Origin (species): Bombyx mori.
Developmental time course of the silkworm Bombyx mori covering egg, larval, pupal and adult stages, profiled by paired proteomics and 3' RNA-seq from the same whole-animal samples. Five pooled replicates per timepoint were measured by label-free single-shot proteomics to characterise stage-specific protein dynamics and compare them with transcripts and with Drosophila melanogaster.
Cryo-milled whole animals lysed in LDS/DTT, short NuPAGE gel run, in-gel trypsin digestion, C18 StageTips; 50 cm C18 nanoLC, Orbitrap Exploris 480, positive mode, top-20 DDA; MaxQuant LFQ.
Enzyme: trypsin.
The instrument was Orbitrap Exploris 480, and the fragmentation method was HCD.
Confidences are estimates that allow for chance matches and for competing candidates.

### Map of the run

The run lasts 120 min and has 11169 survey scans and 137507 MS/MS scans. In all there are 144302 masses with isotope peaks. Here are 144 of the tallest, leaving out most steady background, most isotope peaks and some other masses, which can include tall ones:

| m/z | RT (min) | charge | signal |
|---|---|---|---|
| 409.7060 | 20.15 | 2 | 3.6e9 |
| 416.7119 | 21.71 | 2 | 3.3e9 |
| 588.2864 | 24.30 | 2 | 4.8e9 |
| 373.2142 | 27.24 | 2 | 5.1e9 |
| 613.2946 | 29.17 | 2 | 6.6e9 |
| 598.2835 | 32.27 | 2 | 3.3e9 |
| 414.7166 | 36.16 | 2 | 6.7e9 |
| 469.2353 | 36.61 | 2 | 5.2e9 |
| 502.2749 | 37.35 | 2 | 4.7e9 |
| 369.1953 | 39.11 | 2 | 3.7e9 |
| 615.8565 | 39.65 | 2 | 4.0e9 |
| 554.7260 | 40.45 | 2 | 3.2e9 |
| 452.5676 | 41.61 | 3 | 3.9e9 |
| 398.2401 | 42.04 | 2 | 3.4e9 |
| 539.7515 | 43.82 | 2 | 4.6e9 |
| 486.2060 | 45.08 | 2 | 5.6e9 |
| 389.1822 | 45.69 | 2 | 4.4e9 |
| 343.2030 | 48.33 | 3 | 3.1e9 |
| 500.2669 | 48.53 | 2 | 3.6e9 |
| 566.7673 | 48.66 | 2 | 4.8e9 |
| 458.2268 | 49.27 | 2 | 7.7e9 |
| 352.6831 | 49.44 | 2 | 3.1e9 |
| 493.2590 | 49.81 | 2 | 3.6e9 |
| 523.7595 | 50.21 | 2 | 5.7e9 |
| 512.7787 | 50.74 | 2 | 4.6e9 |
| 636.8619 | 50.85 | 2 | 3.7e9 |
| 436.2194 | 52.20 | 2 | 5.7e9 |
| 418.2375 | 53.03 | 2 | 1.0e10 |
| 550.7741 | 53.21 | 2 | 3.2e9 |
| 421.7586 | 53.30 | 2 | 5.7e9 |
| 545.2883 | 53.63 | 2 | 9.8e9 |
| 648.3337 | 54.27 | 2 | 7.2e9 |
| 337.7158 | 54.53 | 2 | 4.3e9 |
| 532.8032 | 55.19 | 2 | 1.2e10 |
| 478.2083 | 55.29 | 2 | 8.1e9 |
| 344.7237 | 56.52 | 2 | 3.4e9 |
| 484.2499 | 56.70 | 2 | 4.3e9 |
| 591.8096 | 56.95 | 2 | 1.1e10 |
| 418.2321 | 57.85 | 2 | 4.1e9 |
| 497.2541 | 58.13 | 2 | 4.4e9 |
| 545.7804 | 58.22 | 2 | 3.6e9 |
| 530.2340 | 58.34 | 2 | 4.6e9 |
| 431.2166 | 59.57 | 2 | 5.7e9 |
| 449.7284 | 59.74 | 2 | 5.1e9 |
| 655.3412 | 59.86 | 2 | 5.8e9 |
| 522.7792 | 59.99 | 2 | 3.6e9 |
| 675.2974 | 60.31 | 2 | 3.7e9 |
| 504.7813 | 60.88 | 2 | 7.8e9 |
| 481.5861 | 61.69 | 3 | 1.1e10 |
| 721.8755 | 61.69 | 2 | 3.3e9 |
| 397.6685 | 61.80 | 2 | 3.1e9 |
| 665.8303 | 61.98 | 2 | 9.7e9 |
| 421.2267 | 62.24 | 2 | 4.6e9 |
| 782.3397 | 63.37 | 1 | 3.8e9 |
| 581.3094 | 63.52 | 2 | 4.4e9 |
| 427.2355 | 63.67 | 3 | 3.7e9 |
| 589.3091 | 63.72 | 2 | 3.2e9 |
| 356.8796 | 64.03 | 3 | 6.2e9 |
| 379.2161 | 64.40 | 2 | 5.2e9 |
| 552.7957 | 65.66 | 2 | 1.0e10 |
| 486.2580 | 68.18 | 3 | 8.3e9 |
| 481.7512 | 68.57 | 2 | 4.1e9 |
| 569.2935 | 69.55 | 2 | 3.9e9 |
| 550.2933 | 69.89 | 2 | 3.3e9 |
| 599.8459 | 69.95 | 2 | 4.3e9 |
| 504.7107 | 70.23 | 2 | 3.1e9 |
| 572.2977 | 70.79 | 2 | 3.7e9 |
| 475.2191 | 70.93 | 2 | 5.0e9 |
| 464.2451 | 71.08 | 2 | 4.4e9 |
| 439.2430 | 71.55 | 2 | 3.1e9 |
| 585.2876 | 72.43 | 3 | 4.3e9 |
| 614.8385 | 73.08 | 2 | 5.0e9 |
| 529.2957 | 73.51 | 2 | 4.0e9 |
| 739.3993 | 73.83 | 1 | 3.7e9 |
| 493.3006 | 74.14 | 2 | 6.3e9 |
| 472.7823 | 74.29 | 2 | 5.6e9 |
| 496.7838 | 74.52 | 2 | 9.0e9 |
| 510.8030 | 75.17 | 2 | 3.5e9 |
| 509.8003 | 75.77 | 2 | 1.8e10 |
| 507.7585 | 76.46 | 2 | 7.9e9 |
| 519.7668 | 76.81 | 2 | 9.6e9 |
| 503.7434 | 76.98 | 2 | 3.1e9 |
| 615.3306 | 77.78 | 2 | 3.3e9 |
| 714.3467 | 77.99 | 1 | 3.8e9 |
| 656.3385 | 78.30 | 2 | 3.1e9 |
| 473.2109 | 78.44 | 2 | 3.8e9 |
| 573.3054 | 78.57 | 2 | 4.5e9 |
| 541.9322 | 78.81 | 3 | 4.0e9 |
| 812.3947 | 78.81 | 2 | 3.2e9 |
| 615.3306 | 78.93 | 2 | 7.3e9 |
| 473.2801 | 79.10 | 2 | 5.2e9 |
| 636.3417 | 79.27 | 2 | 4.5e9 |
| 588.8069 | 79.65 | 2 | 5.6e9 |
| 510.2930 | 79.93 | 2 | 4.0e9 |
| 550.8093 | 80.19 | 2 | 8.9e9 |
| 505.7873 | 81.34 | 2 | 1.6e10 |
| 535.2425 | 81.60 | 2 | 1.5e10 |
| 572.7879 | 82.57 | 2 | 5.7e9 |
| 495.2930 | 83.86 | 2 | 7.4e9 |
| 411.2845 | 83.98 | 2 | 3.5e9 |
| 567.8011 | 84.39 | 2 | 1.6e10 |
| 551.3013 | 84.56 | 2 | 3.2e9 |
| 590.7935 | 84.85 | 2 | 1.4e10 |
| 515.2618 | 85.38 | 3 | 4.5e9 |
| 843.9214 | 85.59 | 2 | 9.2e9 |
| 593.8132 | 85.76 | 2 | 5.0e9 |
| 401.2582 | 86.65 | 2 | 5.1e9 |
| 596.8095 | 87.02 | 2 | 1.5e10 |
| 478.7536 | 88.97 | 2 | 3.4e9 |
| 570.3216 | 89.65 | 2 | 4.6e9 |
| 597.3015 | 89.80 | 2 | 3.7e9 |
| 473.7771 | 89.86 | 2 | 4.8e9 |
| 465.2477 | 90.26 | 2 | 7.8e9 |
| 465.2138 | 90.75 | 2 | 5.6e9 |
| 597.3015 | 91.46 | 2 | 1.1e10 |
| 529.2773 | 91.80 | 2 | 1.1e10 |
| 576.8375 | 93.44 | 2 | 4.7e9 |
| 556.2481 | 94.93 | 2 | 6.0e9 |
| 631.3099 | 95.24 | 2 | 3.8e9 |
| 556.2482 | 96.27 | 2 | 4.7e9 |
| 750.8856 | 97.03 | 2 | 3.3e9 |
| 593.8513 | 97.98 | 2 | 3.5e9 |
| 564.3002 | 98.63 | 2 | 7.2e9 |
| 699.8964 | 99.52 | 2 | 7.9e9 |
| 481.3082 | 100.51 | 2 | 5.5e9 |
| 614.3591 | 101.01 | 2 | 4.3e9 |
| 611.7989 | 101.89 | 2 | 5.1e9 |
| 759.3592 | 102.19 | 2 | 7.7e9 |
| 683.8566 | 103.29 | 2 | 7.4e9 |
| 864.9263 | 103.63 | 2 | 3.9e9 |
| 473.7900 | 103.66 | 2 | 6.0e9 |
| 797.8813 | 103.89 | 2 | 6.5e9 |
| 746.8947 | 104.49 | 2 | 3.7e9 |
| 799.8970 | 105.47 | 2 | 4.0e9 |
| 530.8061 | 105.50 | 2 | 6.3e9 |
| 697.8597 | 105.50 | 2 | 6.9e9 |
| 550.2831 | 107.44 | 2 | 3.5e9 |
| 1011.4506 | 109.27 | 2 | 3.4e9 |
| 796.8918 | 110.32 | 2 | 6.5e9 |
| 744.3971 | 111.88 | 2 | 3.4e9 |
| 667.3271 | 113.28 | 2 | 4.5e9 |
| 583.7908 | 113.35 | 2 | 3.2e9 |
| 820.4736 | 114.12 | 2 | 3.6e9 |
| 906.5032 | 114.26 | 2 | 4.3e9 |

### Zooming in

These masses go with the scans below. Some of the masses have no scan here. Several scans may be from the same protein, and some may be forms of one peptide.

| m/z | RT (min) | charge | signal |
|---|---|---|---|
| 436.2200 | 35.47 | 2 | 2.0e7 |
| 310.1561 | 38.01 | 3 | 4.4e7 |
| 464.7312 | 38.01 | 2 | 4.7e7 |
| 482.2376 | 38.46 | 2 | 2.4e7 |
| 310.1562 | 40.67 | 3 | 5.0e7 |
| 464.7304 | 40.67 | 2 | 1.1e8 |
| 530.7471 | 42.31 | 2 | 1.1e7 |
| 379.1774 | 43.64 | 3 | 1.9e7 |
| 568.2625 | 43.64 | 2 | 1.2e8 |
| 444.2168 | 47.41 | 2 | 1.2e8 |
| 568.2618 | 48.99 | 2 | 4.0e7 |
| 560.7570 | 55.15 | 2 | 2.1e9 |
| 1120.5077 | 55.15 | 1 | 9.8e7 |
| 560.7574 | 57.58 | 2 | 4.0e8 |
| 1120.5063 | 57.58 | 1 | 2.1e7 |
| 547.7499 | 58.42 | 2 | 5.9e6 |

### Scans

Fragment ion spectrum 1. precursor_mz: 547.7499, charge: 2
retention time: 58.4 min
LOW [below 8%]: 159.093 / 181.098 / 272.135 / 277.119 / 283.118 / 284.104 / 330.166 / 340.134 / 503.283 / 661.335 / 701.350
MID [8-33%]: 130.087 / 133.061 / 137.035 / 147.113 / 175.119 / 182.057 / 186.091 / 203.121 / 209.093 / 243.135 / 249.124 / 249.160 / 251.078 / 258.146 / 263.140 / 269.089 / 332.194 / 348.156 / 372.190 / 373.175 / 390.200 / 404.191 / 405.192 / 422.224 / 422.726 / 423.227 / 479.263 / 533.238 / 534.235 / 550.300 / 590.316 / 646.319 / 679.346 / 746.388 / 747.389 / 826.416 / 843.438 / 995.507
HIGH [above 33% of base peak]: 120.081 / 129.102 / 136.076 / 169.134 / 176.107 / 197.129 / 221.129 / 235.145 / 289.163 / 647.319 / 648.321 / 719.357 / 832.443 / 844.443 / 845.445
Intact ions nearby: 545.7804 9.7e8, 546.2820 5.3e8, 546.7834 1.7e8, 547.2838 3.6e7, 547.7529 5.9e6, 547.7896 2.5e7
Call: DH(+15.99)FEAFGQK (prob. 0.75); alternatively none of these (prob. 0.25)
Protein: Sex-specific storage-protein 2 (SP2, P20613), if the peptide is right
Peak identities: Imm-F 120.081 | y1-H2O 129.102 | y1-NH3 130.087 | y1 147.113 | b2-H2O 251.078 | y2-NH3 258.146 | b2 269.089 | y3 332.194 | internal-FEA 348.156 | internal-AFGQ 404.191 | y7-NH3²⁺ 405.192 | y4 479.263 | y5 550.300 | y6-H2O 661.335 | y6 679.346 | y7 826.416

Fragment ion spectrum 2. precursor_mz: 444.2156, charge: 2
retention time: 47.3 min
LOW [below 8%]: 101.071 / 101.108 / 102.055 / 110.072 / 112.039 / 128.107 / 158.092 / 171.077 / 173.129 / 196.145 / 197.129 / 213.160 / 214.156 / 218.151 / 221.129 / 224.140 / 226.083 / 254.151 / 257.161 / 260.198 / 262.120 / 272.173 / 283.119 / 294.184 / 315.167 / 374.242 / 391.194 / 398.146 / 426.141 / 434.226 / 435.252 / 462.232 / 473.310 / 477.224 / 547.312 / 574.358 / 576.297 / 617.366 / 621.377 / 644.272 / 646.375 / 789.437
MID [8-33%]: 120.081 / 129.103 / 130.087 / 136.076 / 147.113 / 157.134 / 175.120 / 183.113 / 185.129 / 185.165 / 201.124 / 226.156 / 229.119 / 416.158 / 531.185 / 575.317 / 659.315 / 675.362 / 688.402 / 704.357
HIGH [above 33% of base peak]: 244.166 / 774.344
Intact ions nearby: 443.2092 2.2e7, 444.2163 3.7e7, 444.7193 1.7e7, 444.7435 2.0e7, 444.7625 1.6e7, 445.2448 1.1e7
Call: IDFH(+15.99)DPK (prob. 0.50); alternatively none of these (prob. 0.50)
Protein: Sex-specific storage-protein 2 (SP2, P20613), if the peptide is right
Peak identities: Imm-K 101.108 | Imm-H 110.072 | Imm-F 120.081 | y1-H2O 129.103 | y1-NH3 130.087 | y1 147.113 | a2 201.124 | y2-H2O 226.156 | b2 229.119 | y2 244.166 | internal-DFH(+15.99) 416.158 | internal-DFH(+15.99)D 531.185 | b5 644.272 | y5 659.315 | y6 774.344

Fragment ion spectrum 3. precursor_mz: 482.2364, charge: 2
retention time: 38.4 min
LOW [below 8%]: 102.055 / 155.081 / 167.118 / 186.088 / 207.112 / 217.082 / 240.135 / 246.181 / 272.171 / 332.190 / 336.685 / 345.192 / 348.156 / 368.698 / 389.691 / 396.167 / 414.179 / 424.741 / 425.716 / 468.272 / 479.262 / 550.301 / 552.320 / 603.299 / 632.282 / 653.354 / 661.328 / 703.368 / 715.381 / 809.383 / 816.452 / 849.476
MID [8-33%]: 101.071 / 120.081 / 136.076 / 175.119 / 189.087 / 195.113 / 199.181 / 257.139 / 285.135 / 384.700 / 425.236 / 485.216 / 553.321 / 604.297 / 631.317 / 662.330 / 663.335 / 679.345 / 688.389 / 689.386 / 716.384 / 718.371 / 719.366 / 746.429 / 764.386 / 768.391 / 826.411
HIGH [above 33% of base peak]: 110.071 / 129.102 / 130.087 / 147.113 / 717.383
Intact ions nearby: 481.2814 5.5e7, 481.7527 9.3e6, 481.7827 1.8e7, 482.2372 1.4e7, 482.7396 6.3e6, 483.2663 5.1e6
Call: HFEAFGQK (prob. 0.99)
Protein: Sex-specific storage-protein 2 (SP2, P20613)
Peak identities: Imm-Q 101.071 | Imm-E 102.055 | Imm-H 110.071 | Imm-F 120.081 | y1-H2O 129.102 | y1-NH3 130.087 | y1 147.113 | y4²⁺ 240.135 | a2 257.139 | b2 285.135 | y3 332.190 | internal-FEA 348.156 | b3-H2O 396.167 | b3 414.179 | y4 479.262 | b4 485.216 | y5 550.301 | b5 632.282 | y6-H2O 661.328 | y6 679.345 | y7-NH3 809.383 | y7 826.411

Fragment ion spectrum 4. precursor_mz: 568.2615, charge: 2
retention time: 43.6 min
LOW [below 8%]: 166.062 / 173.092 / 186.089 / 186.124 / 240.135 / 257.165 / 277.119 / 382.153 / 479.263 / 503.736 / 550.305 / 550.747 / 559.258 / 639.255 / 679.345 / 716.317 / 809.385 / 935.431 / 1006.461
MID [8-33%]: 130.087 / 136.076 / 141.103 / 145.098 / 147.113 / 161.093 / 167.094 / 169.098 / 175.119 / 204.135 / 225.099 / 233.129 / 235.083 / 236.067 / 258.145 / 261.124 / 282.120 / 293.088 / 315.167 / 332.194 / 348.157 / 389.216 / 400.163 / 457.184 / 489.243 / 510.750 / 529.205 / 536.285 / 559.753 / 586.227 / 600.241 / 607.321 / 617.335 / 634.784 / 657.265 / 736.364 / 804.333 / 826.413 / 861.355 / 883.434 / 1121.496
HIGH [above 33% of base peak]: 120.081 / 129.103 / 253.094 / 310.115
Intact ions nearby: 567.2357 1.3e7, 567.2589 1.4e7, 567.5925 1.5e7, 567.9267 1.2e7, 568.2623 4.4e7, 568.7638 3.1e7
Call: DHFE(+57.02)AFGQK (prob. 0.40); alternatively none of these (prob. 0.60)
Protein: Sex-specific storage-protein 2 (SP2, P20613), if the peptide is right
Peak identities: Imm-F 120.081 | y1-H2O 129.103 | y1-NH3 130.087 | y1 147.113 | internal-GQ 186.089 | a2 225.099 | b2-H2O 235.083 | y4²⁺ 240.135 | b2 253.094 | y2-NH3 258.145 | y3-NH3 315.167 | y3 332.194 | b3-H2O 382.153 | b3 400.163 | y4 479.263 | y8²⁺ 510.750 | y5 550.305 | precursor-H2O²⁺ 559.258 | precursor-NH3²⁺ 559.753 | b4 586.227 | b5-H2O 639.255 | b5 657.265 | y6 736.364 | b6 804.333 | b7 861.355 | y7 883.434

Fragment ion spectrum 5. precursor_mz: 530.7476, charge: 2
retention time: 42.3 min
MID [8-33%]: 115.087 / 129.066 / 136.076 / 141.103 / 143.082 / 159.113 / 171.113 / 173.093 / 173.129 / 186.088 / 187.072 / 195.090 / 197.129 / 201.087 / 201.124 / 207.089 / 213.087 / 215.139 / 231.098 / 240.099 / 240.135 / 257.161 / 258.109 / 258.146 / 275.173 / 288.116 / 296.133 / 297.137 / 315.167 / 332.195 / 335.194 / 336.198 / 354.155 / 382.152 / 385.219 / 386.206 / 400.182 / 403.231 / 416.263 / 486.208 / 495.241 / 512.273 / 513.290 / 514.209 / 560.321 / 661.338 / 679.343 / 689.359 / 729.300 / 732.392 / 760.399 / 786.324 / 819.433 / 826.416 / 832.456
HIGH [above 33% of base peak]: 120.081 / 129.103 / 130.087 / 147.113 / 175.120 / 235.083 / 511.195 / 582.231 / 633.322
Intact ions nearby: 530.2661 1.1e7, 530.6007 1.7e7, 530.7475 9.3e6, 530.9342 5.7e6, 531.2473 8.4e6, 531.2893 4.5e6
Compared with scan 3, this peptide measures about 97.02 Da heavier. The peaks in common include that scan's y1, y3, y4²⁺, y6 and y7. Moved by the same mass: scan 3's b2 to 382.152 (b3 here), b3 to 511.195 (b4 here), b4 to 582.231 (b5 here), b5 to 729.300 (b6 here).
Call: D(-18.01)HFEAFGQK (prob. 0.90)
Protein: Sex-specific storage-protein 2 (SP2, P20613)
Peak identities: Imm-F 120.081 | y1-H2O 129.103 | y1-NH3 130.087 | y1 147.113 | a2 207.089 | b2 235.083 | y4²⁺ 240.135 | y2-H2O 257.161 | y2-NH3 258.146 | y2 275.173 | y3-NH3 315.167 | y3 332.195 | a3 354.155 | b3 382.152 | b4 511.195 | b5 582.231 | y6-H2O 661.338 | y6 679.343 | b6 729.300 | b7 786.324 | y7 826.416

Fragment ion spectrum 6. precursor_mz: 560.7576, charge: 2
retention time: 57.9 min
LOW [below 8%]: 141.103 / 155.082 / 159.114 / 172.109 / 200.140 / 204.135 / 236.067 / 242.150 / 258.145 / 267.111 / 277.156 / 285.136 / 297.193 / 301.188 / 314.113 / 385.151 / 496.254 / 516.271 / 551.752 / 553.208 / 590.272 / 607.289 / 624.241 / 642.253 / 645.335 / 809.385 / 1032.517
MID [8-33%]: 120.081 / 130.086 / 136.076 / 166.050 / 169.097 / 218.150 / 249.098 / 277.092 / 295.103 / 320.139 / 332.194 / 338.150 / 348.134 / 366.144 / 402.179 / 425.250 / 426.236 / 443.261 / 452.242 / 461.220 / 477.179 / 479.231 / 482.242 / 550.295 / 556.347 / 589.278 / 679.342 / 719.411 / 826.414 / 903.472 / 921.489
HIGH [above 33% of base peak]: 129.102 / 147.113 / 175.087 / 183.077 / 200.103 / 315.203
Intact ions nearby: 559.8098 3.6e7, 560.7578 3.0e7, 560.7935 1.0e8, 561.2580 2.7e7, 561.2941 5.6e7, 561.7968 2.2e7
Compared with scan 5, this peptide measures about 60.02 Da heavier. The peaks in common include scan 5's y1, y3, y6 and y7. Shifted by that mass: scan 5's b2 to 295.103, b5 to 642.253.
Call: (+42.01)-DHFEAFGQK (prob. 0.85); alternatively none of these (prob. 0.15)
Protein: Sex-specific storage-protein 2 (SP2, P20613)
Peak identities: Imm-F 120.081 | y1-H2O 129.102 | y1-NH3 130.086 | y1 147.113 | y2-NH3 258.145 | a2 267.111 | b2-H2O 277.092 | b2 295.103 | y3 332.194 | y8²⁺ 482.242 | y5 550.295 | precursor-H2O²⁺ 551.752 | b4-H2O 553.208 | b5-H2O 624.241 | b5 642.253 | y6 679.342 | y7-NH3 809.385 | y7 826.414

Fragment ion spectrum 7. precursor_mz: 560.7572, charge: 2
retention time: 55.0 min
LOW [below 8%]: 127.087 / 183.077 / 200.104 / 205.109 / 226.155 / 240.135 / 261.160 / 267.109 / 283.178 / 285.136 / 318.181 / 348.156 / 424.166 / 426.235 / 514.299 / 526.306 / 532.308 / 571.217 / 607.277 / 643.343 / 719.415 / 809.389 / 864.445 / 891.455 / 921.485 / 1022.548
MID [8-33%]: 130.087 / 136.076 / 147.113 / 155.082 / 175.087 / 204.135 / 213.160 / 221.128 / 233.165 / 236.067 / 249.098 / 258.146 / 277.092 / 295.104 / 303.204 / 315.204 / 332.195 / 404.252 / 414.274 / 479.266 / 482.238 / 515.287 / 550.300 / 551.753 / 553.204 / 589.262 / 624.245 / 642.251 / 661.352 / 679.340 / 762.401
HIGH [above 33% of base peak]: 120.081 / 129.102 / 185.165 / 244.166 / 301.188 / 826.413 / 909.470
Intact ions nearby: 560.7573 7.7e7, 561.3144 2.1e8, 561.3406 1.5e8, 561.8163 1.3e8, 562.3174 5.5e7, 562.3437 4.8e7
The same precursor as scan 6, but 3 min earlier. Shared peaks include scan 6's b2, b5, y1, y3, y5, y6, y7 and y8²⁺.
Call: (+42.01)-DHFEAFGQK (prob. 0.85); alternatively none of these (prob. 0.15)
Protein: Sex-specific storage-protein 2 (SP2, P20613)
Peak identities: Imm-F 120.081 | y1-H2O 129.102 | y1-NH3 130.087 | y1 147.113 | y4²⁺ 240.135 | y2-NH3 258.146 | a2 267.109 | b2-H2O 277.092 | b2 295.104 | y3 332.195 | internal-FEA 348.156 | b3-H2O 424.166 | y4 479.266 | y8²⁺ 482.238 | y5 550.300 | precursor-H2O²⁺ 551.753 | b4-H2O 553.204 | b4 571.217 | b5-H2O 624.245 | b5 642.251 | y6 679.340 | y7-NH3 809.389 | y7 826.413

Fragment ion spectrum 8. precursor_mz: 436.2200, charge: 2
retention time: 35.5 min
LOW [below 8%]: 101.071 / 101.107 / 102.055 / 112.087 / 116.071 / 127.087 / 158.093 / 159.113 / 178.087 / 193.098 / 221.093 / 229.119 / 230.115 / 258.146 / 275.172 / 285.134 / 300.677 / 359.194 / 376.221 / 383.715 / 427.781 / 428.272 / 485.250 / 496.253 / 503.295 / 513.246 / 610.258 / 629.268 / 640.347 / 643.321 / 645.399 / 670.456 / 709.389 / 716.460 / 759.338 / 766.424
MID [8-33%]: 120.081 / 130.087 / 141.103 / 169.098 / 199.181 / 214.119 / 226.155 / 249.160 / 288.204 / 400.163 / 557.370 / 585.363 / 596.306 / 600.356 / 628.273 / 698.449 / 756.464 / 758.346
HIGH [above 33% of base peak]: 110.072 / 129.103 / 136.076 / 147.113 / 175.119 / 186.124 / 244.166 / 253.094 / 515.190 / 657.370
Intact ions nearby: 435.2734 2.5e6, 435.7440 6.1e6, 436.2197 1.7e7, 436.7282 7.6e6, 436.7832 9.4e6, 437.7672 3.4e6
Call: IDFHDPK (prob. 0.99)
Protein: Sex-specific storage-protein 2 (SP2, P20613)
Peak identities: Imm-K 101.107 | Imm-H 110.072 | Imm-F 120.081 | y1-H2O 129.103 | y1-NH3 130.087 | y1 147.113 | y2-H2O 226.155 | b2 229.119 | y2 244.166 | y3 359.194 | internal-DFH 400.163 | a4 485.250 | y4 496.253 | b4 513.246 | internal-DFHD 515.190 | b5-H2O 610.258 | b5 628.273 | y5 643.321 | y6 758.346

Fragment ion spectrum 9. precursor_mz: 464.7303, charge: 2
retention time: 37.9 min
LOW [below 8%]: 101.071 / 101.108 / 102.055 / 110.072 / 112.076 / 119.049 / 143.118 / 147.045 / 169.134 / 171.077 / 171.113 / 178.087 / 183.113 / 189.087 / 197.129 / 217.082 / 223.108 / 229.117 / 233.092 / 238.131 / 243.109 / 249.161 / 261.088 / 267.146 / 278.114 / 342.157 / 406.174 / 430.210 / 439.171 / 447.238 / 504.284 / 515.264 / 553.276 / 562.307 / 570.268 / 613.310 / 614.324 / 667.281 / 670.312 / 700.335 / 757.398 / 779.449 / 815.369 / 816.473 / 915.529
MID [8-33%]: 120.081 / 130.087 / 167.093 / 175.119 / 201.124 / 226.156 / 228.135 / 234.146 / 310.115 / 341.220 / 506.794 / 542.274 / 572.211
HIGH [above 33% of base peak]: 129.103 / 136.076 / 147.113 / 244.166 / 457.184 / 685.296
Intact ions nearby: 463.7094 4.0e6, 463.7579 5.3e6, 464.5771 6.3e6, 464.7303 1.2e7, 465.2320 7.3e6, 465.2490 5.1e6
Against scan 8, this peptide measures about 57.02 Da heavier. Shared peaks include scan 8's b2, y1 and y2. Shifted by that mass: that scan's b4 to 570.268, b5 to 685.296, y4 to 553.276, y6 to 815.369.
Call: IDFH(+57.02)DPK (prob. 0.90)
Protein: Sex-specific storage-protein 2 (SP2, P20613)
Peak identities: Imm-K 101.108 | Imm-H 110.072 | Imm-F 120.081 | y1-H2O 129.103 | y1-NH3 130.087 | y1 147.113 | a2 201.124 | y2-H2O 226.156 | b2 229.117 | y2 244.166 | internal-DFH(+57.02) 457.184 | a4 542.274 | y4 553.276 | b4 570.268 | internal-DFH(+57.02)D 572.211 | b5-H2O 667.281 | b5 685.296 | y6 815.369

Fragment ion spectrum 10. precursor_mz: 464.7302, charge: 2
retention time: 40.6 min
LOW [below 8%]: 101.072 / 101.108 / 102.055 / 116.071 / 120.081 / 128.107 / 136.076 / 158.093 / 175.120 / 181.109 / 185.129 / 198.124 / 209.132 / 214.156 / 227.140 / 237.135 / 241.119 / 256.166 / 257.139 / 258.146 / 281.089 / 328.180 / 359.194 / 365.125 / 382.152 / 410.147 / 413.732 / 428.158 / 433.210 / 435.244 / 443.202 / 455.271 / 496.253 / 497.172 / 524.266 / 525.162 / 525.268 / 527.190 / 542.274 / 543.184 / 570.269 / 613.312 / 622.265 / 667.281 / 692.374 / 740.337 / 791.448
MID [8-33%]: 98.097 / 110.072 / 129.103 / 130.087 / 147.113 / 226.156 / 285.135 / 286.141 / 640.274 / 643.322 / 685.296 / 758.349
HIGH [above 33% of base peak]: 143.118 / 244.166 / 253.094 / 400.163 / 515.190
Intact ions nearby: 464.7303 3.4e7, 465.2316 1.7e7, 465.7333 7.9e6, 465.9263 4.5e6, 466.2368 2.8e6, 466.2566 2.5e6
Same precursor as scan 9, but 3 min later. A modification may sit on another residue here, which would move the fragments between the two sites. Recurring here: scan 9's b4, b5, y1 and y2.
Call: (+57.02)-IDFHDPK (prob. 0.90)
Protein: Sex-specific storage-protein 2 (SP2, P20613)
Peak identities: Imm-K 101.108 | Imm-H 110.072 | Imm-F 120.081 | y1-H2O 129.103 | y1-NH3 130.087 | a1 143.118 | y1 147.113 | y2-H2O 226.156 | y2-NH3 227.140 | y2 244.166 | internal-HD 253.094 | internal-FH-CO 257.139 | a2 258.146 | internal-FH 285.135 | b2 286.141 | y3 359.194 | internal-DFH 400.163 | b3 433.210 | y4 496.253 | internal-DFHD 515.190 | a4 542.274 | b4 570.269 | y5 643.322 | b5-H2O 667.281 | b5 685.296 | y6-H2O 740.337 | y6 758.349

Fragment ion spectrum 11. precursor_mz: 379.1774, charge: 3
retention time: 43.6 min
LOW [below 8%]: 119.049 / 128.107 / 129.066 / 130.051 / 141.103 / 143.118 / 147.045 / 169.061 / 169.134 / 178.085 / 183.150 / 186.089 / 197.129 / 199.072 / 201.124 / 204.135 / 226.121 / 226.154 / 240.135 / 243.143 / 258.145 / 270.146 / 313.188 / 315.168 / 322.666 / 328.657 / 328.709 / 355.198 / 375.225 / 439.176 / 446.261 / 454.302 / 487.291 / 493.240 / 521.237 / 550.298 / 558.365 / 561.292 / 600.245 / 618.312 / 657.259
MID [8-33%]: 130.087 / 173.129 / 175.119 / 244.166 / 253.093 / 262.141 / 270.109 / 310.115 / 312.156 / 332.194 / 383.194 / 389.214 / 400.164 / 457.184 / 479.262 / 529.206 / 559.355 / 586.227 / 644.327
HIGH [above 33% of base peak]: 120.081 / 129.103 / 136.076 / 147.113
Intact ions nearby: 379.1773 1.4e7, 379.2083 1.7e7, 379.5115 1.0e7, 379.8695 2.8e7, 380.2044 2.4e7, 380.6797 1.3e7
Call: DH(+57.02)FEAFGQK (prob. 0.45); alternatively (+57.02)-DHFEAFGQK (prob. 0.20); alternatively D(+57.02)HFEAFGQK (prob. 0.05); alternatively none of these (prob. 0.30)
Protein: Sex-specific storage-protein 2 (SP2, P20613), if the peptide is right
Peak identities, assuming the first: Imm-F 120.081 | y1-H2O 129.103 | y1-NH3 130.087 | y1 147.113 | y4²⁺ 240.135 | y2-NH3 258.145 | b2 310.115 | y3-NH3 315.168 | y3 332.194 | b3-H2O 439.176 | b3 457.184 | y4 479.262 | y5 550.298 | b4 586.227 | b5 657.259

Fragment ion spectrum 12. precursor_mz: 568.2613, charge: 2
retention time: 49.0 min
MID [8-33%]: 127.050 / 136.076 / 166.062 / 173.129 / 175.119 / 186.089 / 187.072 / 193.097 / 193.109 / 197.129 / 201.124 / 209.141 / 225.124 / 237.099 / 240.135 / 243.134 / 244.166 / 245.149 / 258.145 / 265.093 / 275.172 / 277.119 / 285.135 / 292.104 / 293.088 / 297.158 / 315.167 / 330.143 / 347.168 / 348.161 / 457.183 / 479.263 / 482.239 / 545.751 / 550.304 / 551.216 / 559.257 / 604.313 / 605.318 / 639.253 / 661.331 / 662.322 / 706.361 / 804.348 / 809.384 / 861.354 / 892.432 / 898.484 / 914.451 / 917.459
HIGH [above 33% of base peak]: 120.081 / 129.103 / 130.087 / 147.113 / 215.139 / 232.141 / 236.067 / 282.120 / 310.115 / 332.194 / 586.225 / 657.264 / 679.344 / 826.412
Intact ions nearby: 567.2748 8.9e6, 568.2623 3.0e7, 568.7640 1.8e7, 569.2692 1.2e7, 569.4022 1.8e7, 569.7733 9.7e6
Compared with scan 6, this peptide measures about 15.01 Da heavier. The peaks in common include scan 6's y1, y3, y5, y6, y7 and y8²⁺. Moved by the same mass: scan 6's b2 to 310.115, b5 to 657.264.
Call: (+57.02)-DHFEAFGQK (prob. 0.85); alternatively none of these (prob. 0.15)
Protein: Sex-specific storage-protein 2 (SP2, P20613)
Peak identities: Imm-F 120.081 | y1-H2O 129.103 | y1-NH3 130.087 | y1 147.113 | internal-GQ 186.089 | y4²⁺ 240.135 | y2-NH3 258.145 | y2 275.172 | internal-FE 277.119 | a2 282.120 | internal-HF 285.135 | b2-H2O 292.104 | b2 310.115 | y3-NH3 315.167 | y3 332.194 | b3 457.183 | y4 479.263 | y8²⁺ 482.239 | y5 550.304 | precursor-H2O²⁺ 559.257 | b4 586.225 | b5-H2O 639.253 | b5 657.264 | y6-H2O 661.331 | y6-NH3 662.322 | y6 679.344 | y7-NH3 809.384 | y7 826.412 | b7 861.354

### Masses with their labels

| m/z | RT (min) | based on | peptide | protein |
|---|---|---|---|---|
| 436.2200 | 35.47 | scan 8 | IDFHDPK | SP2 |
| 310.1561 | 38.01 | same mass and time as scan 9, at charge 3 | IDFH(+57.02)DPK | SP2 |
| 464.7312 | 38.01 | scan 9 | IDFH(+57.02)DPK | SP2 |
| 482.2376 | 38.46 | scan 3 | HFEAFGQK | SP2 |
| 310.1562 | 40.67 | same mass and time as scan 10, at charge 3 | (+57.02)-IDFHDPK | SP2 |
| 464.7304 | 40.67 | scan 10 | (+57.02)-IDFHDPK | SP2 |
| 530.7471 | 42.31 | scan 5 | D(-18.01)HFEAFGQK | SP2 |
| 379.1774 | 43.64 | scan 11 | DH(+57.02)FEAFGQK (only a guess) | SP2, if the peptide is right |
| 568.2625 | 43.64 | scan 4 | DHFE(+57.02)AFGQK (only a guess) | SP2, if the peptide is right |
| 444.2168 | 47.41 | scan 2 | IDFH(+15.99)DPK (uncertain) | SP2, if the peptide is right |
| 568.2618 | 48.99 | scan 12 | (+57.02)-DHFEAFGQK | SP2 |
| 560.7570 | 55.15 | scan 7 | (+42.01)-DHFEAFGQK | SP2 |
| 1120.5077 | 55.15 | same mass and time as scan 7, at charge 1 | (+42.01)-DHFEAFGQK | SP2 |
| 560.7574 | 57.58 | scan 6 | (+42.01)-DHFEAFGQK | SP2 |
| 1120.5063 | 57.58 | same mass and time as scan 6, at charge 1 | (+42.01)-DHFEAFGQK | SP2 |
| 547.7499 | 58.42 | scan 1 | DH(+15.99)FEAFGQK (uncertain) | SP2, if the peptide is right |

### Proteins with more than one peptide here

- Scans 3, 5, 6, 7, 8, 9, 10 and 12: 3 peptides of Sex-specific storage-protein 2 (SP2, P20613). These scans cover residues 347-362 of its 704 residues. Scans 1, 2, 4 and 11 may belong here too.